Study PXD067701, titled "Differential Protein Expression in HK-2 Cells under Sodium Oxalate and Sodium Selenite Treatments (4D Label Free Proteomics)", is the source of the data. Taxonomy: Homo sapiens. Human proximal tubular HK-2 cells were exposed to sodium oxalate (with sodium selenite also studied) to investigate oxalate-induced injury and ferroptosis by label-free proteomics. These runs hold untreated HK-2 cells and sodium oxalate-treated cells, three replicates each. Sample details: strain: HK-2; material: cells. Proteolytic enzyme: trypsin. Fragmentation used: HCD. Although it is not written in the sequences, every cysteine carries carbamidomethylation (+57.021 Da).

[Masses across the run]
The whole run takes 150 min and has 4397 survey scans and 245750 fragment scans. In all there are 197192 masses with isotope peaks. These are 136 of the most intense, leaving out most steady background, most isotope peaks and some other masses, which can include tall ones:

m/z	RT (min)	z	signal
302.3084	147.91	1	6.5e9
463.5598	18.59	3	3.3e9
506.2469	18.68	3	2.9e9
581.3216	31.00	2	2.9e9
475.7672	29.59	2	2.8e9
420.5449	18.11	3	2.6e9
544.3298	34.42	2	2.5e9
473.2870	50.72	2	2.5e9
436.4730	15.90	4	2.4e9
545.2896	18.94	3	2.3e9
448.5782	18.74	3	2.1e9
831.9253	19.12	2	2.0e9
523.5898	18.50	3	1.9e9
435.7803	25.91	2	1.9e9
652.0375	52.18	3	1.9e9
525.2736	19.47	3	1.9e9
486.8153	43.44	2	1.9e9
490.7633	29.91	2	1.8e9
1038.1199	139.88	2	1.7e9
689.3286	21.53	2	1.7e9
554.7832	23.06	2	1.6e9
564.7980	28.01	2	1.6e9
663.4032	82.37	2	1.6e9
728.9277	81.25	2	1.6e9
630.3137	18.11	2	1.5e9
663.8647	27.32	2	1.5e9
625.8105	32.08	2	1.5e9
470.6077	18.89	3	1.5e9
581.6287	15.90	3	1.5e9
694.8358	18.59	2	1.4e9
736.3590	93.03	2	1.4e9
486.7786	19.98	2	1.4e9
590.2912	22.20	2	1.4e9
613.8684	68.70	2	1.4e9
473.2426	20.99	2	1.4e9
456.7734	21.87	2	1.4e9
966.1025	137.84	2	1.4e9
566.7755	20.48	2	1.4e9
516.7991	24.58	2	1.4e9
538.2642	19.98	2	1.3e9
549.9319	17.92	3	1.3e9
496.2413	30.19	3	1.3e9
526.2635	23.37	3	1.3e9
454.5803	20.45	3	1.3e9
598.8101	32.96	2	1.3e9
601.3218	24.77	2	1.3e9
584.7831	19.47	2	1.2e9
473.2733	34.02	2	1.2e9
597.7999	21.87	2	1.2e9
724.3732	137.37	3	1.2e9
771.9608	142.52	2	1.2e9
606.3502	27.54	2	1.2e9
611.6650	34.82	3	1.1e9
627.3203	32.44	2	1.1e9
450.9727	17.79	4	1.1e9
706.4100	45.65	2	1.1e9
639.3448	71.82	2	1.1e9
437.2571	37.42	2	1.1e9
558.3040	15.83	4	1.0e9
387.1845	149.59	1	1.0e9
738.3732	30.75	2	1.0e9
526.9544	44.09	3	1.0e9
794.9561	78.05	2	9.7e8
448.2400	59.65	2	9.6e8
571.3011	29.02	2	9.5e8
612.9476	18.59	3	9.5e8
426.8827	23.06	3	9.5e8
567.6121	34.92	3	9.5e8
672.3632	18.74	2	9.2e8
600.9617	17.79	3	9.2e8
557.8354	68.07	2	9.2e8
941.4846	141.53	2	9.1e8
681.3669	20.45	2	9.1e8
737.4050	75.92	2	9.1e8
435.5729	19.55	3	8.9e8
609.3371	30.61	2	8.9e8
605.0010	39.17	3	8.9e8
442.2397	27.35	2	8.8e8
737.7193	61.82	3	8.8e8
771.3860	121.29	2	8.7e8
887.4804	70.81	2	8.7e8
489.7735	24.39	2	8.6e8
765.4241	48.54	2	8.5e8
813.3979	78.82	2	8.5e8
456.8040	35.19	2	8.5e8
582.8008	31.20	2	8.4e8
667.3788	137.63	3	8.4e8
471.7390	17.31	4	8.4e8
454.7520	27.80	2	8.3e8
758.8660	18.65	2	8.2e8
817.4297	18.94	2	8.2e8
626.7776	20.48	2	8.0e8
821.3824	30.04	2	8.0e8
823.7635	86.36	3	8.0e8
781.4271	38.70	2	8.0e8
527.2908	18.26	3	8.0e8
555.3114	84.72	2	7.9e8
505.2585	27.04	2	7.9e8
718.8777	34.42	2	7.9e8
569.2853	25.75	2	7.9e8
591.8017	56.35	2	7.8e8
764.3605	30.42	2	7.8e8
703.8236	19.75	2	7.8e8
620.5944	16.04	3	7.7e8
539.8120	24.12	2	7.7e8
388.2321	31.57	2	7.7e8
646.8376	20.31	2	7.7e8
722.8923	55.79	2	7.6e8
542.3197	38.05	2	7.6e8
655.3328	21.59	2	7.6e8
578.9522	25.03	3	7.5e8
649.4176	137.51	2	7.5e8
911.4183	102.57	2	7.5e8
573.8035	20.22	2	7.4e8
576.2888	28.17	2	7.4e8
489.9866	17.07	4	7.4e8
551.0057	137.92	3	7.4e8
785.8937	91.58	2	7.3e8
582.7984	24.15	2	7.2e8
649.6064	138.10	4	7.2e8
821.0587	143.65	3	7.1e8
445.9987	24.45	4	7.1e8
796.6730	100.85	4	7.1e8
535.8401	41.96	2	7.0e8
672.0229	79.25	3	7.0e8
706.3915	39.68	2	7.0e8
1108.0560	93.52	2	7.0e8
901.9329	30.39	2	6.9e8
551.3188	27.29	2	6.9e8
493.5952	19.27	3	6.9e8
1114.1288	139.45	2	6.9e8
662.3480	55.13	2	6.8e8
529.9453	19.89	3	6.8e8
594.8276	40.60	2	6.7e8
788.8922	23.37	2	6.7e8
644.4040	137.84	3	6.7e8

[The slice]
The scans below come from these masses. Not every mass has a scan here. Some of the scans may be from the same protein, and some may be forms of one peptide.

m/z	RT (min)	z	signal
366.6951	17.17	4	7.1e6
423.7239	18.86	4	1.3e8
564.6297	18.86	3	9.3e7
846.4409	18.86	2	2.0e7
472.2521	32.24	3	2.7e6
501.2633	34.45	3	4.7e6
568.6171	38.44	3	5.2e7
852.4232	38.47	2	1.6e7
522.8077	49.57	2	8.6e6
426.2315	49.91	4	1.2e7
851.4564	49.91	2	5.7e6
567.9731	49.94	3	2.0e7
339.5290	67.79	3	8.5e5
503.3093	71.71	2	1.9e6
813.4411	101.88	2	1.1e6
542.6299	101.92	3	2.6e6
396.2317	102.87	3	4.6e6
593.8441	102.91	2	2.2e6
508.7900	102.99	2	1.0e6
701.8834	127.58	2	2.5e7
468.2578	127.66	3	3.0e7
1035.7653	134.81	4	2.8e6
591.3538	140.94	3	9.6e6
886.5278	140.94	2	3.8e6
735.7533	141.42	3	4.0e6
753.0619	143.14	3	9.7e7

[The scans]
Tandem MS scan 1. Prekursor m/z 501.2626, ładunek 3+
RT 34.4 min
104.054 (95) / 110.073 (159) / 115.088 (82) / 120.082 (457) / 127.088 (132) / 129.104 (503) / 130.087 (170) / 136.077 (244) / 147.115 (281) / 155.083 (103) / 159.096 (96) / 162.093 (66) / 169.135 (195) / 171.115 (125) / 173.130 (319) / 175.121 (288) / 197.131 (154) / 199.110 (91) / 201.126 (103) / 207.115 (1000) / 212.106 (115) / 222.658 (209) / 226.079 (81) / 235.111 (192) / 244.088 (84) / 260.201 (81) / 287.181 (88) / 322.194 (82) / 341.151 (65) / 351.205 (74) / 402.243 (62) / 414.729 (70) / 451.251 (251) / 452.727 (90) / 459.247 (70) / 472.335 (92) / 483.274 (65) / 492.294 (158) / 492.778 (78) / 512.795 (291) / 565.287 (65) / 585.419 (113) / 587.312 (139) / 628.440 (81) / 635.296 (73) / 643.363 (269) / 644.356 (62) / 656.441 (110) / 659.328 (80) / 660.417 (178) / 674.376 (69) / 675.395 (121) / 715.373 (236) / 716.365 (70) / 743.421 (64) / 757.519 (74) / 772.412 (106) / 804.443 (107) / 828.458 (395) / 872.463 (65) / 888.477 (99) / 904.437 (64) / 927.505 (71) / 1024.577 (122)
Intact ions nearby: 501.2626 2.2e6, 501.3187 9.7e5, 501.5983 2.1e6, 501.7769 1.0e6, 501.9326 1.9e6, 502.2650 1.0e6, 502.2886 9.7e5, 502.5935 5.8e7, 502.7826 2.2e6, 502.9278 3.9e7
Match: SFENPVLQQHFR
Conf.: 99%
Runners-up: none close
Protein: X-ray repair cross-complementing protein 6 (XRCC6, P12956)
Labelled peaks:
110.07  immonium H
120.08  immonium F
175.12  y1
207.12  a2
235.11  b2
322.19  y2
341.15  internal ENP
414.73  y6++
459.25  y3
512.80  y8++
587.31  y4
715.37  y5
828.46  y6
1024.58  y8

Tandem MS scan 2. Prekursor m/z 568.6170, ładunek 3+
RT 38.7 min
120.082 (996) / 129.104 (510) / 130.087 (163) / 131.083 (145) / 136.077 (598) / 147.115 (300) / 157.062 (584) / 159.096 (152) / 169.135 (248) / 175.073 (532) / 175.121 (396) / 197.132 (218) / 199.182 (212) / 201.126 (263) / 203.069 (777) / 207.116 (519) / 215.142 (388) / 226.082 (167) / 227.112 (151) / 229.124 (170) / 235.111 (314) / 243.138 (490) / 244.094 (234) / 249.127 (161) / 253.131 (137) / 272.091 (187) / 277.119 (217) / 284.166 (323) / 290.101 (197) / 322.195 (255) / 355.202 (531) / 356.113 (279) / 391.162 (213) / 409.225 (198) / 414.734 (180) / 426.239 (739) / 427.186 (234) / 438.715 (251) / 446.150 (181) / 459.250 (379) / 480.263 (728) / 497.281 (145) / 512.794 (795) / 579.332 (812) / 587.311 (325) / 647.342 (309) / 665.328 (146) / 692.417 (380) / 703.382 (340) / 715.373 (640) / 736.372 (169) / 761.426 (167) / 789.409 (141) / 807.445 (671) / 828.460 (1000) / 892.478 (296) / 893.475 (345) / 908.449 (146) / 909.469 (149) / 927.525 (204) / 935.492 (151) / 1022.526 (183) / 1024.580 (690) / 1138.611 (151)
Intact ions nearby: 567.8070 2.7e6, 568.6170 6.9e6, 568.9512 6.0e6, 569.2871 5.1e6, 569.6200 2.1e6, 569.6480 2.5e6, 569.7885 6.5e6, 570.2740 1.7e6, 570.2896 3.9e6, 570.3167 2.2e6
Compared with scan 1, the neutral mass is about 202.06 Da heavier. The peaks in common include scan 1's y2, y3, y4, y5, y6, y6++, y8 and y8++.
Match: SDSFENPVLQQHFR
Conf.: 99%
Runners-up: none close
Protein: X-ray repair cross-complementing protein 6 (XRCC6, P12956)
Labelled peaks:
120.08  immonium F
175.07  a2
175.12  y1
203.07  b2
272.09  b3-H2O
290.10  b3
322.20  y2
414.73  y6++
459.25  y3
512.79  y8++
587.31  y4
715.37  y5
828.46  y6
927.53  y7
1024.58  y8
1138.61  y9

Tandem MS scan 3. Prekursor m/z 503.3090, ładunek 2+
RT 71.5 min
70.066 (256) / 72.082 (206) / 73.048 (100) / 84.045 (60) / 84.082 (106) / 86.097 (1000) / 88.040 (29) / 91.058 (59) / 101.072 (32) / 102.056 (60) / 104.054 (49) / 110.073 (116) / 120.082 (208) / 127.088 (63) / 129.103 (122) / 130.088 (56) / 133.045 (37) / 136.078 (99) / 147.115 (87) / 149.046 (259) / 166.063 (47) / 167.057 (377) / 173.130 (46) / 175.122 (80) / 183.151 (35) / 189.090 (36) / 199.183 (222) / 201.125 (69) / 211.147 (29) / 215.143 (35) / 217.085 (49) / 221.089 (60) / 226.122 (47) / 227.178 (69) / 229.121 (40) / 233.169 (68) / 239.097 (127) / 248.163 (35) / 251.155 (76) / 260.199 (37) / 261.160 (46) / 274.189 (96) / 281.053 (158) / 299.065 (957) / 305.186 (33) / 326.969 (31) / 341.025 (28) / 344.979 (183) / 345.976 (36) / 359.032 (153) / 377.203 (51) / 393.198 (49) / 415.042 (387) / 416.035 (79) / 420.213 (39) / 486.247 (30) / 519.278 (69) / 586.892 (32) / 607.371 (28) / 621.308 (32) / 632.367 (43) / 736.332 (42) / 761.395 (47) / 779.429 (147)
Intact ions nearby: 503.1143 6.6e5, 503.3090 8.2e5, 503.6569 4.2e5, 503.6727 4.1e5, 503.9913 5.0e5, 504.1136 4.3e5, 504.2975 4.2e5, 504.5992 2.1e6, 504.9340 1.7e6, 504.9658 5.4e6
Match: LIFLVDASK
Conf.: 90%
Runners-up: none close
Protein: X-ray repair cross-complementing protein 6 (XRCC6, P12956)
Labelled peaks:
72.08  immonium V
84.08  immonium K-NH3
86.10  immonium L/I
88.04  immonium D
120.08  immonium F
129.10  y1-H2O
130.09  y1-NH3
147.12  y1
199.18  a2
227.18  b2
305.19  y3
420.21  y4
519.28  y5
632.37  y6
779.43  y7

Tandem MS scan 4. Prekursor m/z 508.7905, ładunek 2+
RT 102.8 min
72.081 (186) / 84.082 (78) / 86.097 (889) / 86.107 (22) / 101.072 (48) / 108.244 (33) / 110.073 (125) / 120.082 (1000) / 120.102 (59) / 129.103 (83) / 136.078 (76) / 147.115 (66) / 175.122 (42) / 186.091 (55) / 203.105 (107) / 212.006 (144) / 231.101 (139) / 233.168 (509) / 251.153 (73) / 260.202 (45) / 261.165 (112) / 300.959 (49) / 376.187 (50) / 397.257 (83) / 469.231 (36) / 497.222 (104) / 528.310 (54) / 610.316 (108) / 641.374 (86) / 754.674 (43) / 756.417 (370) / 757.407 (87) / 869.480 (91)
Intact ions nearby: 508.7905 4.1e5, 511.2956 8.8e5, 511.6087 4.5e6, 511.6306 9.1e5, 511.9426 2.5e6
Match: FLDLMHLK
Conf.: 98%
Runners-up: none close
Protein: X-ray repair cross-complementing protein 6 (XRCC6, P12956)
Labelled peaks:
84.08  immonium K-NH3
86.10  immonium L/I
110.07  immonium H
120.08  immonium F
129.10  y1-H2O
147.12  y1
233.17  a2
251.15  internal HL
260.20  y2
261.17  b2
376.19  b3
397.26  y3
497.22  internal DLMH
528.31  y4
641.37  y5
756.42  y6
869.48  y7

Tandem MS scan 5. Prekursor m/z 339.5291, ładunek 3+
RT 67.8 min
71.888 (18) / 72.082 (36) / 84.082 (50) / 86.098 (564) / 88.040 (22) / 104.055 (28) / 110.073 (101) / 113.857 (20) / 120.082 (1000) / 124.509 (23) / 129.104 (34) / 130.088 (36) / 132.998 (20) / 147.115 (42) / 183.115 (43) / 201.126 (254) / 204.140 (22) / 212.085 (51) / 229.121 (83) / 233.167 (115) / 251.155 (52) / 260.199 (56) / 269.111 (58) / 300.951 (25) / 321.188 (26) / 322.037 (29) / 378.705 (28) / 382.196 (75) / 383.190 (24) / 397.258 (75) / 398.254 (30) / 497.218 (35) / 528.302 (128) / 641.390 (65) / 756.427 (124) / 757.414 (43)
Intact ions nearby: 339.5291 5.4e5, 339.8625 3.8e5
The same neutral mass as scan 4, at another charge, but 35 min earlier. The peaks in common include scan 4's y1, y2, y3, y4 and y6.
Match: FLDLMHLK
Conf.: 99%
Runners-up: none close
Protein: X-ray repair cross-complementing protein 6 (XRCC6, P12956)
Labelled peaks:
84.08  immonium K-NH3
86.10  immonium L/I
88.04  immonium D
104.06  immonium M
110.07  immonium H
120.08  immonium F
129.10  y1-H2O
130.09  y1-NH3
147.12  y1
201.13  internal LD-CO
229.12  internal LD
233.17  a2
260.20  y2
269.11  internal MH
321.19  y5++
378.71  y6++
382.20  internal LMH
397.26  y3
497.22  internal DLMH
528.30  y4
641.39  y5
756.43  y6

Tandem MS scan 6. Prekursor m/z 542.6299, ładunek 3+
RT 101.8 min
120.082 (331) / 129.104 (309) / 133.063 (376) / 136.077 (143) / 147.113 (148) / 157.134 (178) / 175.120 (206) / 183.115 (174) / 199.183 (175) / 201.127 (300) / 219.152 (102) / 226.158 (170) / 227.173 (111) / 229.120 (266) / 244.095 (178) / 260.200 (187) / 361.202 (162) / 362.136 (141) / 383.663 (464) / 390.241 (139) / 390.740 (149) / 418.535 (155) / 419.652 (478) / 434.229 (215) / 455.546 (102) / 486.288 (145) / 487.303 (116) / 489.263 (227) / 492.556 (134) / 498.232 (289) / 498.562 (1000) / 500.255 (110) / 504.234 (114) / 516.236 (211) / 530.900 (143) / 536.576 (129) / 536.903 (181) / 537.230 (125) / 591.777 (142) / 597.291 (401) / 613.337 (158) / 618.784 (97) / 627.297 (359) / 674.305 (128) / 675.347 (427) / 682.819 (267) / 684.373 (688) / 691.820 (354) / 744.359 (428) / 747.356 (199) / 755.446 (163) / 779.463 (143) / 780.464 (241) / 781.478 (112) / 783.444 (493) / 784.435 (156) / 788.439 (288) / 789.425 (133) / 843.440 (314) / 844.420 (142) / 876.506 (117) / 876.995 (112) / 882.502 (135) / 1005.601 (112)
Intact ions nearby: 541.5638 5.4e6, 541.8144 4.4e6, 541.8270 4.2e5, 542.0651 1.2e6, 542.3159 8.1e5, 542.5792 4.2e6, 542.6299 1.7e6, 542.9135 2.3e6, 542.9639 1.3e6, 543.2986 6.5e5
Match: DRDLLAVVFYGTEK
Conf.: 99%
Runners-up: none close
Protein: X-ray repair cross-complementing protein 6 (XRCC6, P12956)
Labelled peaks:
120.08  immonium F
129.10  y1-H2O
136.08  immonium Y
147.11  y1
434.23  y4
500.26  b4
597.29  y5
613.34  b5
684.37  b6
744.36  y6
755.45  a7
783.44  b7
843.44  y7
882.50  b8

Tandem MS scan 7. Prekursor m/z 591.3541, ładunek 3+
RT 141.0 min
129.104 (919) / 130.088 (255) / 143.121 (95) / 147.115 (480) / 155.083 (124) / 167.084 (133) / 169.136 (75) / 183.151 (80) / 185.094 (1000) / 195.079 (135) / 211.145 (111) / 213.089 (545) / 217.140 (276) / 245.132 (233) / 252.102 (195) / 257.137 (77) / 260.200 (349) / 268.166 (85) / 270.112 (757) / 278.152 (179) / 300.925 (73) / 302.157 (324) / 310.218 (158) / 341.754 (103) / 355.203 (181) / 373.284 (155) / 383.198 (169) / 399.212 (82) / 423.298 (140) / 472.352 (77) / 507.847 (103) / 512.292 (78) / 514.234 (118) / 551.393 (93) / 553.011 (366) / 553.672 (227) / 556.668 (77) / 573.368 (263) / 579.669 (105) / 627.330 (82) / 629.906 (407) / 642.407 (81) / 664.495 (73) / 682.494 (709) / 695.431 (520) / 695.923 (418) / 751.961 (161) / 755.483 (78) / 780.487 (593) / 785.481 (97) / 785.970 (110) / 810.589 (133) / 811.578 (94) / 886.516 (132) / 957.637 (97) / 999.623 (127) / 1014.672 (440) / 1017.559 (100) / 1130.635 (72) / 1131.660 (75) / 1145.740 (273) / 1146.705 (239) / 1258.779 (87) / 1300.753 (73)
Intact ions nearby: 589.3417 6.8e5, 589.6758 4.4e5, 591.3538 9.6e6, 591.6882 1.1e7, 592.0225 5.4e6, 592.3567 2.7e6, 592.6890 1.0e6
Match: DPGLMLMGFKPLVLLK
Conf.: 99%
Runners-up: none close
Protein: X-ray repair cross-complementing protein 6 (XRCC6, P12956)
Labelled peaks:
129.10  y1-H2O
130.09  y1-NH3
147.12  y1
155.08  internal PG
183.15  internal PL-CO
185.09  a2
195.08  b2-H2O
211.15  internal PL
213.09  b2
217.14  internal LM-CO
245.13  internal LM
252.10  b3-H2O
260.20  y2
268.17  internal PGL
270.11  b3
302.16  internal GLM
310.22  internal PLV
341.75  y6++
355.20  a4
373.28  y3
383.20  b4
399.21  internal PGLM
423.30  internal PLVL
472.35  y4
507.85  y9++
512.29  internal PGLML
514.23  b5
553.01  y15+++
573.37  y10++
627.33  b6
629.91  y11++
682.49  y6
695.43  y12++
751.96  y13++
780.49  y14++
810.59  y7
1014.67  y9
1145.74  y10

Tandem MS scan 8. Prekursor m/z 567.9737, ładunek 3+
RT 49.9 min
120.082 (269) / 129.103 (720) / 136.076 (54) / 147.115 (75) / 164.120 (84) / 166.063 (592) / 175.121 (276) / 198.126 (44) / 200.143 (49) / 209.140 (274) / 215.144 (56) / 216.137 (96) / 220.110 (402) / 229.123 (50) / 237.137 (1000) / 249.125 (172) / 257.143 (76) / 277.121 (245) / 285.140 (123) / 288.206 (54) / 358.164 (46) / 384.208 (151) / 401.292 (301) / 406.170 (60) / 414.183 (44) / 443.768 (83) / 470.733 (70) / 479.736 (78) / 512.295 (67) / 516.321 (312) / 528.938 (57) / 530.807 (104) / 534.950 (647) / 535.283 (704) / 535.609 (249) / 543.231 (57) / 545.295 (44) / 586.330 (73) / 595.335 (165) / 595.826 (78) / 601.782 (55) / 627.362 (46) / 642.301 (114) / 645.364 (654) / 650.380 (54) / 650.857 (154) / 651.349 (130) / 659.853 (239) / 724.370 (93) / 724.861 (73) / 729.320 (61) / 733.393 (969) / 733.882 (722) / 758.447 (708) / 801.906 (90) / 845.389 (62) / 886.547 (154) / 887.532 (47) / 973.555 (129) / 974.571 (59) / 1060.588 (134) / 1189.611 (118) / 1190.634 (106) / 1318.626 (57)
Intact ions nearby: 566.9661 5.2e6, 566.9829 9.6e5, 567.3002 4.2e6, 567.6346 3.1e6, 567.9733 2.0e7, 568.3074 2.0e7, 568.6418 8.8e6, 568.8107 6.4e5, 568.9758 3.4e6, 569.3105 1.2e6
Match: VHFEESSKLEDLLR
Conf.: 99%
Runners-up: none close
Protein: X-ray repair cross-complementing protein 6 (XRCC6, P12956)
Labelled peaks:
120.08  immonium F
175.12  y1
198.13  internal SK-H2O
209.14  a2
216.14  internal SK
229.12  internal DL
237.14  b2
249.13  internal FE-CO
257.14  internal HF-CO
277.12  internal FE
285.14  internal HF
288.21  y2
358.16  internal LED
384.21  b3
401.29  y3
414.18  internal HFE
443.77  y7++
516.32  y4
530.81  y9++
534.95  y13+++
535.28  y13+++ 13C
586.33  y10-H2O++
595.34  y10++
627.36  y5-H2O
642.30  b11-H2O++
645.36  y5
650.86  y11-H2O++
651.35  y11-NH3++
659.85  y11++
729.32  b6
733.39  y12++
758.45  y6
886.55  y7

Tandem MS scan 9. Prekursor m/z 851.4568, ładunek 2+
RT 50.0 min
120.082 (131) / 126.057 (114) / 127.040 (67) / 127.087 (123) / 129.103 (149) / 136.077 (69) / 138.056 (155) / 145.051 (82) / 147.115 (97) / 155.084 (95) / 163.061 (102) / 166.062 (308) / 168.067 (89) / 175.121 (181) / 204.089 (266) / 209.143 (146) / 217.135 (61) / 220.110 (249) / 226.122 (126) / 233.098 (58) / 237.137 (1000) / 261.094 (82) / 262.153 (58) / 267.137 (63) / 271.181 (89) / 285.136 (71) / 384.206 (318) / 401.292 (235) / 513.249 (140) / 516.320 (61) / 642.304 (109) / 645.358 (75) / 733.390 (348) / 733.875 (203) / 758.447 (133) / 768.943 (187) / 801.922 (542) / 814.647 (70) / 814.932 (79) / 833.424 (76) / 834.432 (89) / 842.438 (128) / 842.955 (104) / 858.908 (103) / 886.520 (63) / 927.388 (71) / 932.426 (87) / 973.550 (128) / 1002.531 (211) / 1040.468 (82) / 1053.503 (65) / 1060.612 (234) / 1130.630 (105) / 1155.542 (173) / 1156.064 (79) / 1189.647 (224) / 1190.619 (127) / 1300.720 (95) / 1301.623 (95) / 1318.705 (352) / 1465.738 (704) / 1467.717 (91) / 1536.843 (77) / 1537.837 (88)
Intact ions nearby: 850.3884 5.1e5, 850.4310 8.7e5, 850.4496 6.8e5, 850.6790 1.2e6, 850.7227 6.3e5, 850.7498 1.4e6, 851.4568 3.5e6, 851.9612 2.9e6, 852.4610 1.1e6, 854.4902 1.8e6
The same neutral mass as scan 8, at another charge and at about the same time. Shared peaks include scan 8's b2, b3, y1, y3, y4, y5, y6 and y12++.
Match: VHFEESSKLEDLLR
Conf.: 99%
Runners-up: none close
Protein: X-ray repair cross-complementing protein 6 (XRCC6, P12956)
Labelled peaks:
120.08  immonium F
175.12  y1
209.14  a2
237.14  b2
271.18  y2-NH3
285.14  internal HF
384.21  b3
401.29  y3
513.25  b4
516.32  y4
642.30  b11-H2O++
645.36  y5
733.39  y12++
758.45  y6
801.92  y13++
842.44  p-H2O++
842.96  p-NH3++
1060.61  y9
1189.65  y10
1301.62  b11
1318.71  y11
1465.74  y12

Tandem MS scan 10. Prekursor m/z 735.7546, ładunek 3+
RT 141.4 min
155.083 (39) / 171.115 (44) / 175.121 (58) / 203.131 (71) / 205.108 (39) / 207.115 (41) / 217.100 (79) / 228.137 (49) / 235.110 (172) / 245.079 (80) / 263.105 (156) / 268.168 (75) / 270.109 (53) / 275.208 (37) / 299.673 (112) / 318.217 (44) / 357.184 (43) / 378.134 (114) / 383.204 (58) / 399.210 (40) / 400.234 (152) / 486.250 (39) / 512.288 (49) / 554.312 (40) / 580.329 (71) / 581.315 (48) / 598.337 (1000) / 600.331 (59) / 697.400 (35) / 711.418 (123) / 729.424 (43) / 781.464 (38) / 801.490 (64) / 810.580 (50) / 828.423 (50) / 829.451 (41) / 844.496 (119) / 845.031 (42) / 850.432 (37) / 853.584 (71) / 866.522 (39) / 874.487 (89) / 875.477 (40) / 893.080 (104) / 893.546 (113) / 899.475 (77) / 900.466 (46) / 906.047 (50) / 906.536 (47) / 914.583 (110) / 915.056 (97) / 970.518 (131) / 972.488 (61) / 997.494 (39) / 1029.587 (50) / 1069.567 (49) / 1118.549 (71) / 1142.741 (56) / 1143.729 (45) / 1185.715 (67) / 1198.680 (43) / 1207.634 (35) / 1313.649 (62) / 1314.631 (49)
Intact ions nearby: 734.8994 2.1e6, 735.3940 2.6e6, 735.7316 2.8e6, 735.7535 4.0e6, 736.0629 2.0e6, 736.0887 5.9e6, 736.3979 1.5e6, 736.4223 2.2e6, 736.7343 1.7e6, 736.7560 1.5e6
Match: FDDPGLMLMGFKPLVLLKK(carb)
Conf.: 15%
Runners-up: FDDPGLMLMGFKPLVLLK(carb)K 10%; none of these 75%
Same sequence; the site is what is uncertain.
Protein: X-ray repair cross-complementing protein 6 (XRCC6, P12956), if the peptide is right
Labelled peaks (top candidate):
235.11  a2
263.11  b2
318.22  y2
378.13  b3
853.58  y7
906.05  y16-NH3++
1029.59  y18++

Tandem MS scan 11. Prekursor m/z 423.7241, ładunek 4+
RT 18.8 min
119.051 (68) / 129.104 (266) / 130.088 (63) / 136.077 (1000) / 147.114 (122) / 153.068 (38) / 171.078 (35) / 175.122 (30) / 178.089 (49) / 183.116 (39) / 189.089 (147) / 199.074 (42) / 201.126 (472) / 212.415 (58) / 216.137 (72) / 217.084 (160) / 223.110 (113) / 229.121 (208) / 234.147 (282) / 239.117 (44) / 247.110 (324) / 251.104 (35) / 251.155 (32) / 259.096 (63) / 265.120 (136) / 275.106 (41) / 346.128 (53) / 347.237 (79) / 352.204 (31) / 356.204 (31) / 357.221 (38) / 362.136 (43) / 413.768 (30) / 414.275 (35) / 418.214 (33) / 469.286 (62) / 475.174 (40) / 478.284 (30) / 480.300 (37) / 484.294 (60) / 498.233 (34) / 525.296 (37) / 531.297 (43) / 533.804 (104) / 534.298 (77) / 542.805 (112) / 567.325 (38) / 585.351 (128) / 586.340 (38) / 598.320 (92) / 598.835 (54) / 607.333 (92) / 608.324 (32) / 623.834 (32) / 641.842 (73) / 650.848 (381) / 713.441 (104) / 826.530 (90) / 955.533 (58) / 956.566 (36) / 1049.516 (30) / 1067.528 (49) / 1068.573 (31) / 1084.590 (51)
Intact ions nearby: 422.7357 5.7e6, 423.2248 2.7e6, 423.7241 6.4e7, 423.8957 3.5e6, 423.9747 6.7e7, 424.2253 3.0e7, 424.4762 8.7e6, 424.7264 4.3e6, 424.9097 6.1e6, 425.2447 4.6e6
Match: VEYSEEELKTHISK
Conf.: 99%
Runners-up: none close
Protein: X-ray repair cross-complementing protein 6 (XRCC6, P12956)
Labelled peaks:
129.10  y1-H2O
130.09  y1-NH3
136.08  immonium Y
147.11  y1
189.09  internal SE-CO
199.07  internal SE-H2O
201.13  a2
216.14  y2-H2O
217.08  internal SE
223.11  internal YS-CO
229.12  b2
234.15  y2
239.12  internal TH
251.10  internal YS
251.16  internal HI
259.10  internal EE
346.13  internal SEE
347.24  y3
352.20  internal THI
357.22  y6++
413.77  y7++
469.29  y8-H2O++
475.17  internal SEEE
478.28  y8++
480.30  internal LKTH
484.29  y4
533.80  y9-H2O++
534.30  y9-NH3++
542.81  y9++
567.33  y5-H2O
585.35  y5
598.32  y10-H2O++
607.33  y10++
641.84  y11-H2O++
650.85  y11++
713.44  y6
826.53  y7

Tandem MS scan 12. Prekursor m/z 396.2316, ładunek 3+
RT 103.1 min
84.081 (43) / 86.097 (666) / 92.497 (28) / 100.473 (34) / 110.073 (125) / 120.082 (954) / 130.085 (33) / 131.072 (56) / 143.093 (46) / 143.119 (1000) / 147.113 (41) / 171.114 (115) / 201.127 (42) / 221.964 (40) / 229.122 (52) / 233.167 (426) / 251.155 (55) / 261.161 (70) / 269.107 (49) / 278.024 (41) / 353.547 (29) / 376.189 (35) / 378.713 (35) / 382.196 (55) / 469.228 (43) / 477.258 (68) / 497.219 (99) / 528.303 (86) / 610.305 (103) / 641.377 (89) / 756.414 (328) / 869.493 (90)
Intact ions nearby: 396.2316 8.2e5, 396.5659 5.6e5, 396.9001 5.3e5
Relative to scan 4, the neutral mass is about 170.11 Da heavier. Recurring here: that scan's y1, y4, y5, y6 and y7.
Match: GIFLDLMHLK
Conf.: 99%
Runners-up: none close
Protein: X-ray repair cross-complementing protein 6 (XRCC6, P12956)
Labelled peaks:
84.08  immonium K-NH3
86.10  immonium L/I
110.07  immonium H
120.08  immonium F
130.09  y1-NH3
143.12  a2
147.11  y1
171.11  b2
229.12  internal LD
233.17  internal IF-CO
261.16  internal IF
269.11  internal MH
376.19  internal FLD
378.71  y6++
382.20  internal LMH
497.22  internal DLMH
528.30  y4
641.38  y5
756.41  y6
869.49  y7

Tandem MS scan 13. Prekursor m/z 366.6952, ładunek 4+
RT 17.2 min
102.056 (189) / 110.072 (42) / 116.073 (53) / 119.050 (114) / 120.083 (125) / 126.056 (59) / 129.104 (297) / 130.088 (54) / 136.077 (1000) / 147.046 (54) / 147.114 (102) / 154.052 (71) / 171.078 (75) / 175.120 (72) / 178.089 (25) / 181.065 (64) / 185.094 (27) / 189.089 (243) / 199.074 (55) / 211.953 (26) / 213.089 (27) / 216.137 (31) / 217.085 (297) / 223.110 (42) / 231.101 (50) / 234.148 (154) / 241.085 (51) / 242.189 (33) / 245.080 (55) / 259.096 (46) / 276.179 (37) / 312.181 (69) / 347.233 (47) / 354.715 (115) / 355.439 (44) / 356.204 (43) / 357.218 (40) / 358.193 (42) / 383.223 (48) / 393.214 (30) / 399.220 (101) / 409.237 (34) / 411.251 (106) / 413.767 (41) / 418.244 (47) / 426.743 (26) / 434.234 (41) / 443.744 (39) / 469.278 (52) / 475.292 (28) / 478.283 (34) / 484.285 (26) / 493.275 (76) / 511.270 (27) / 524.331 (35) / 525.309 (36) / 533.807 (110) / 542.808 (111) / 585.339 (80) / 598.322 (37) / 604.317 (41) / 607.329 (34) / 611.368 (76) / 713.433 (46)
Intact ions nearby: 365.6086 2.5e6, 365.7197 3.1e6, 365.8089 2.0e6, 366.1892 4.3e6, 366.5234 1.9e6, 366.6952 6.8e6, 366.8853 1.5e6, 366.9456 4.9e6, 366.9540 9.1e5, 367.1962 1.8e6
Compared with scan 11, the neutral mass is about 228.12 Da lighter. Recurring here: that scan's y4, y5, y6, y6++, y7++, y8++, y9++ and y10++.
Match: YSEEELKTHISK
Conf.: 99%
Runners-up: none close
Protein: X-ray repair cross-complementing protein 6 (XRCC6, P12956)
Labelled peaks:
102.06  immonium E
110.07  immonium H
129.10  y1-H2O
130.09  y1-NH3
136.08  immonium Y
147.11  y1
189.09  internal SE-CO
199.07  internal SE-H2O
216.14  y2-H2O
217.09  internal SE
223.11  a2
231.10  internal EE-CO
234.15  y2
241.09  internal EE-H2O
242.19  internal LK
259.10  internal EE
276.18  y7+++
347.23  y3
357.22  y6++
413.77  y7++
434.23  y11+++
469.28  y8-H2O++
478.28  y8++
484.29  y4
533.81  y9-H2O++
542.81  y9++
585.34  y5
598.32  y10-H2O++
607.33  y10++
713.43  y6

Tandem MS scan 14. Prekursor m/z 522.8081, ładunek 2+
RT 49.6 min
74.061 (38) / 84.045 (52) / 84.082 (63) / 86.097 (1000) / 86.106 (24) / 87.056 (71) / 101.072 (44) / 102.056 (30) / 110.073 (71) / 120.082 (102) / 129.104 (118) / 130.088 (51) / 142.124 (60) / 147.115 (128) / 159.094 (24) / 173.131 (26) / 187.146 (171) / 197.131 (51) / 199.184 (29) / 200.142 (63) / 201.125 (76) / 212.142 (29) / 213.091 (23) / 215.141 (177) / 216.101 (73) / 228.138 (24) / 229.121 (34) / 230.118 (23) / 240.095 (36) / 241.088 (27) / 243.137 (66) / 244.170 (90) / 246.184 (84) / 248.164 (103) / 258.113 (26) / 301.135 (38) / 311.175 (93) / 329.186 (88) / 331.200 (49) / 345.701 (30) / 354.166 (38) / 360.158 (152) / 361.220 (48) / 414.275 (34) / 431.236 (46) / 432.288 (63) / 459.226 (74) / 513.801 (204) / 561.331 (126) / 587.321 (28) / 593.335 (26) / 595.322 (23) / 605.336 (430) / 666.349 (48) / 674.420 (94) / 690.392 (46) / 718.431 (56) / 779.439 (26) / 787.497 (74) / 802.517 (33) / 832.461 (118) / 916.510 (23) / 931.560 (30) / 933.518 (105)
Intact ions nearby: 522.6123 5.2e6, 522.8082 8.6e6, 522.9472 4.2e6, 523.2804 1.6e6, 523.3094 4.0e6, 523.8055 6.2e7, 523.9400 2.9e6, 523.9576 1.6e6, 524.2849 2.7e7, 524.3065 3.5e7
Match: QELLEALTK
Conf.: 95%
Runners-up: none close
Protein: X-ray repair cross-complementing protein 6 (XRCC6, P12956)
Labelled peaks:
74.06  immonium T
84.05  immonium E-H2O
84.08  immonium K-NH3
86.10  immonium L/I
101.07  a1
102.06  immonium E
129.10  y1-H2O
130.09  y1-NH3
147.12  y1
230.12  a2
241.09  b2-NH3
248.16  y2
258.11  b2
354.17  b3-NH3
414.28  y4-H2O
432.29  y4
513.80  p-H2O++
561.33  y5
595.32  b5-H2O
666.35  b6-H2O
674.42  y6
779.44  b7-H2O
787.50  y7

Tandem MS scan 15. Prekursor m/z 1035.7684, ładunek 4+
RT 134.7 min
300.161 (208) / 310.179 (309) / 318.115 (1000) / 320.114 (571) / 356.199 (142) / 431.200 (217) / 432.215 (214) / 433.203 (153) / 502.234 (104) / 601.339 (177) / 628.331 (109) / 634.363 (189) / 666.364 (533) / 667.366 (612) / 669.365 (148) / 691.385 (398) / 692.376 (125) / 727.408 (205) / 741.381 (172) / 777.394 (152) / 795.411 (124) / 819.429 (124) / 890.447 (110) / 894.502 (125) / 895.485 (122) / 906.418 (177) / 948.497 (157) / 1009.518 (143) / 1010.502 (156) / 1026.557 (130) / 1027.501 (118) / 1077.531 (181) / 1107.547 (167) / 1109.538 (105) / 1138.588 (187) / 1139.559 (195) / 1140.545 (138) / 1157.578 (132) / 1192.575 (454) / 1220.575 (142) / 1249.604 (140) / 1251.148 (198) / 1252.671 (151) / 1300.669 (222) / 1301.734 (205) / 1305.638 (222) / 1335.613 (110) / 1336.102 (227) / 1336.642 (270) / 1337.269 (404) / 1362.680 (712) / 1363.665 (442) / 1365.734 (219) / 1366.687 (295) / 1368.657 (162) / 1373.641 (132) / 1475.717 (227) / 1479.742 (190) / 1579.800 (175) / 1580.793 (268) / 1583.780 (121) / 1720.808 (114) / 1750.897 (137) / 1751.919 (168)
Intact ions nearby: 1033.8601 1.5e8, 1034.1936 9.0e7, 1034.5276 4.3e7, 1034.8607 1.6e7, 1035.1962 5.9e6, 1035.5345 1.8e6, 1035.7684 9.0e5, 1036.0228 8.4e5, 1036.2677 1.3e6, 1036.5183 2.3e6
Match: IADISQVYTQNAEMRPLGCCMILIGIDEEQGPQVYK
Conf.: 90%
Runners-up: none close
Protein: Proteasome subunit alpha type-6 (PSMA6, P60900)
Labelled peaks:
300.16  b3
310.18  y2
628.33  b6
634.36  y5
691.39  y6
727.41  b7
819.43  y7
890.45  b8
948.50  y8
1077.53  y9
1192.58  y10
1305.64  y11
1362.68  y12
1475.72  y13
1720.81  b15

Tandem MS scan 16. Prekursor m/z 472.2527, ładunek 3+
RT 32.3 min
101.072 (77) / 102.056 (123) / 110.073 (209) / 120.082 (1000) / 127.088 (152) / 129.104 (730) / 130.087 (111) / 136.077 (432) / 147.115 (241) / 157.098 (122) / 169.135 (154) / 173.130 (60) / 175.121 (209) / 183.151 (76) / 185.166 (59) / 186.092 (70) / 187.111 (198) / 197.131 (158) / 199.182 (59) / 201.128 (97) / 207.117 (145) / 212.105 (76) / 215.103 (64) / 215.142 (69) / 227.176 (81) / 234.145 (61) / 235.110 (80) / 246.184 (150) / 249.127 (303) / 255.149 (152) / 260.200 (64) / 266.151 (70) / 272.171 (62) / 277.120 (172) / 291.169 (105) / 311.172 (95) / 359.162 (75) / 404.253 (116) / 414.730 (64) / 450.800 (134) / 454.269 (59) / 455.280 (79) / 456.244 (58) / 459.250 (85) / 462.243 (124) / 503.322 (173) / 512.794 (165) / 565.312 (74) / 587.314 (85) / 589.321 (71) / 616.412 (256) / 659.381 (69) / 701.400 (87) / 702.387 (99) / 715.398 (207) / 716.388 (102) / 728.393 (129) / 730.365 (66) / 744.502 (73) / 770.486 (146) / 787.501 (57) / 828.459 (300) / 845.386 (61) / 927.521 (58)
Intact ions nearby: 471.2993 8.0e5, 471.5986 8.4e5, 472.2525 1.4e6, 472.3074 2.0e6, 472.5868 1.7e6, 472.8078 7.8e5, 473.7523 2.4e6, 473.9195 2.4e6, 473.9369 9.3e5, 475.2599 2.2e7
Against scan 1, the neutral mass is about 87.03 Da lighter. Shared peaks include scan 1's y1, y3, y4, y6, y6++ and y8++.
Match: FENPVLQQHFR
Conf.: 99%
Runners-up: none close
Protein: X-ray repair cross-complementing protein 6 (XRCC6, P12956)
Labelled peaks:
101.07  immonium Q
102.06  immonium E
110.07  immonium H
120.08  immonium F
175.12  y1
249.13  a2
277.12  b2
311.17  internal NPV
414.73  y6++
459.25  y3
512.79  y8++
587.31  y4
828.46  y6
927.52  y7

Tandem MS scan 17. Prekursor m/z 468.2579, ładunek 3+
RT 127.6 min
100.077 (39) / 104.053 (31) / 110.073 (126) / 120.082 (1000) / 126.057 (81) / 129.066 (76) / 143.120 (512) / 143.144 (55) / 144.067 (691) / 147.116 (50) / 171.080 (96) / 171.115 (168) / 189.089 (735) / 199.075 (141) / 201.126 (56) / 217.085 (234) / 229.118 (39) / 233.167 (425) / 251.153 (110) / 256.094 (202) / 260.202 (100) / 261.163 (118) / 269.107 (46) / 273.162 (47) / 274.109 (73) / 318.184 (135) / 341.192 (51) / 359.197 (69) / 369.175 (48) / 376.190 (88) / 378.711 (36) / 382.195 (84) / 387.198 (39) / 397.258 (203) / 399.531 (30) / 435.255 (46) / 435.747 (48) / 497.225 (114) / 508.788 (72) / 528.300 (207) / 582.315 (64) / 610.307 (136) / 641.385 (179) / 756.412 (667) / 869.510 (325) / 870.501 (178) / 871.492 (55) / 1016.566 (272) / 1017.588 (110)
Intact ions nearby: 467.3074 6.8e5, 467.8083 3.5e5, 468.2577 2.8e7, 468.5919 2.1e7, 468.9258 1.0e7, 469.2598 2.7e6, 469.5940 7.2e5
Against scan 12, the neutral mass is about 216.08 Da heavier. Shared peaks include that scan's y1, y4, y5, y6, y6++ and y7.
Match: DTGIFLDLMHLK
Conf.: 99%
Runners-up: none close
Protein: X-ray repair cross-complementing protein 6 (XRCC6, P12956)
Labelled peaks:
104.05  immonium M
110.07  immonium H
120.08  immonium F
143.12  internal GI-CO
147.12  y1
171.12  internal GI
189.09  a2
199.08  b2-H2O
201.13  internal LD-CO
217.09  b2
229.12  internal LD
233.17  internal IF-CO
251.15  internal HL
256.09  b3-H2O
260.20  y2
261.16  internal IF
269.11  internal MH
274.11  b3
318.18  internal GIF
369.18  b4-H2O
376.19  internal FLD
378.71  y6++
382.20  internal LMH
397.26  y3
435.26  y7++
497.23  internal DLMH
508.79  y8++
528.30  y4
641.39  y5
756.41  y6
869.51  y7
1016.57  y8

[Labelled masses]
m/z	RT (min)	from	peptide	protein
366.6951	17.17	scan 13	YSEEELKTHISK	XRCC6
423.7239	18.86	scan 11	VEYSEEELKTHISK	XRCC6
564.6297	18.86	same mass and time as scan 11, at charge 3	VEYSEEELKTHISK	XRCC6
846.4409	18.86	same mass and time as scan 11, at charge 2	VEYSEEELKTHISK	XRCC6
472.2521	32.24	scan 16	FENPVLQQHFR	XRCC6
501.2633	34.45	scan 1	SFENPVLQQHFR	XRCC6
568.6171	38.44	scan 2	SDSFENPVLQQHFR	XRCC6
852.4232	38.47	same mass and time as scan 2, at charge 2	SDSFENPVLQQHFR	XRCC6
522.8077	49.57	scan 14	QELLEALTK	XRCC6
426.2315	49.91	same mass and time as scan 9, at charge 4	VHFEESSKLEDLLR	XRCC6
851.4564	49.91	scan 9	VHFEESSKLEDLLR	XRCC6
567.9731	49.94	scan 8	VHFEESSKLEDLLR	XRCC6
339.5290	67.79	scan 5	FLDLMHLK	XRCC6
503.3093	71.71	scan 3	LIFLVDASK	XRCC6
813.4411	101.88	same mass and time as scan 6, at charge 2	DRDLLAVVFYGTEK	XRCC6
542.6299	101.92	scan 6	DRDLLAVVFYGTEK	XRCC6
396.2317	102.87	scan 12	GIFLDLMHLK	XRCC6
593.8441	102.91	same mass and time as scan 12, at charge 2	GIFLDLMHLK	XRCC6
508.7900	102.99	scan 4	FLDLMHLK	XRCC6
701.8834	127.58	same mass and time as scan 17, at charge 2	DTGIFLDLMHLK	XRCC6
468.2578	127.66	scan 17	DTGIFLDLMHLK	XRCC6
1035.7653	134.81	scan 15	IADISQVYTQNAEMRPLGCCMILIGIDEEQGPQVYK	PSMA6
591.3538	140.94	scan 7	DPGLMLMGFKPLVLLK	XRCC6
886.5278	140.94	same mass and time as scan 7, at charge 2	DPGLMLMGFKPLVLLK	XRCC6
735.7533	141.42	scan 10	FDDPGLMLMGFKPLVLLKK(carb) (only a guess)	XRCC6, if the peptide is right
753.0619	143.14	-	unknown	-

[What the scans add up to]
- Scans 1, 2, 3, 4, 5, 6, 7, 8, 9, 11, 12, 13, 14, 16 and 17: 13 peptides of X-ray repair cross-complementing protein 6 (XRCC6, P12956). These scans cover residues 38-46, 79-92, 195-206, 231-244, 342-357, 475-488, 557-570 and 597-605 of its 609 residues. Scan 10 may belong here too.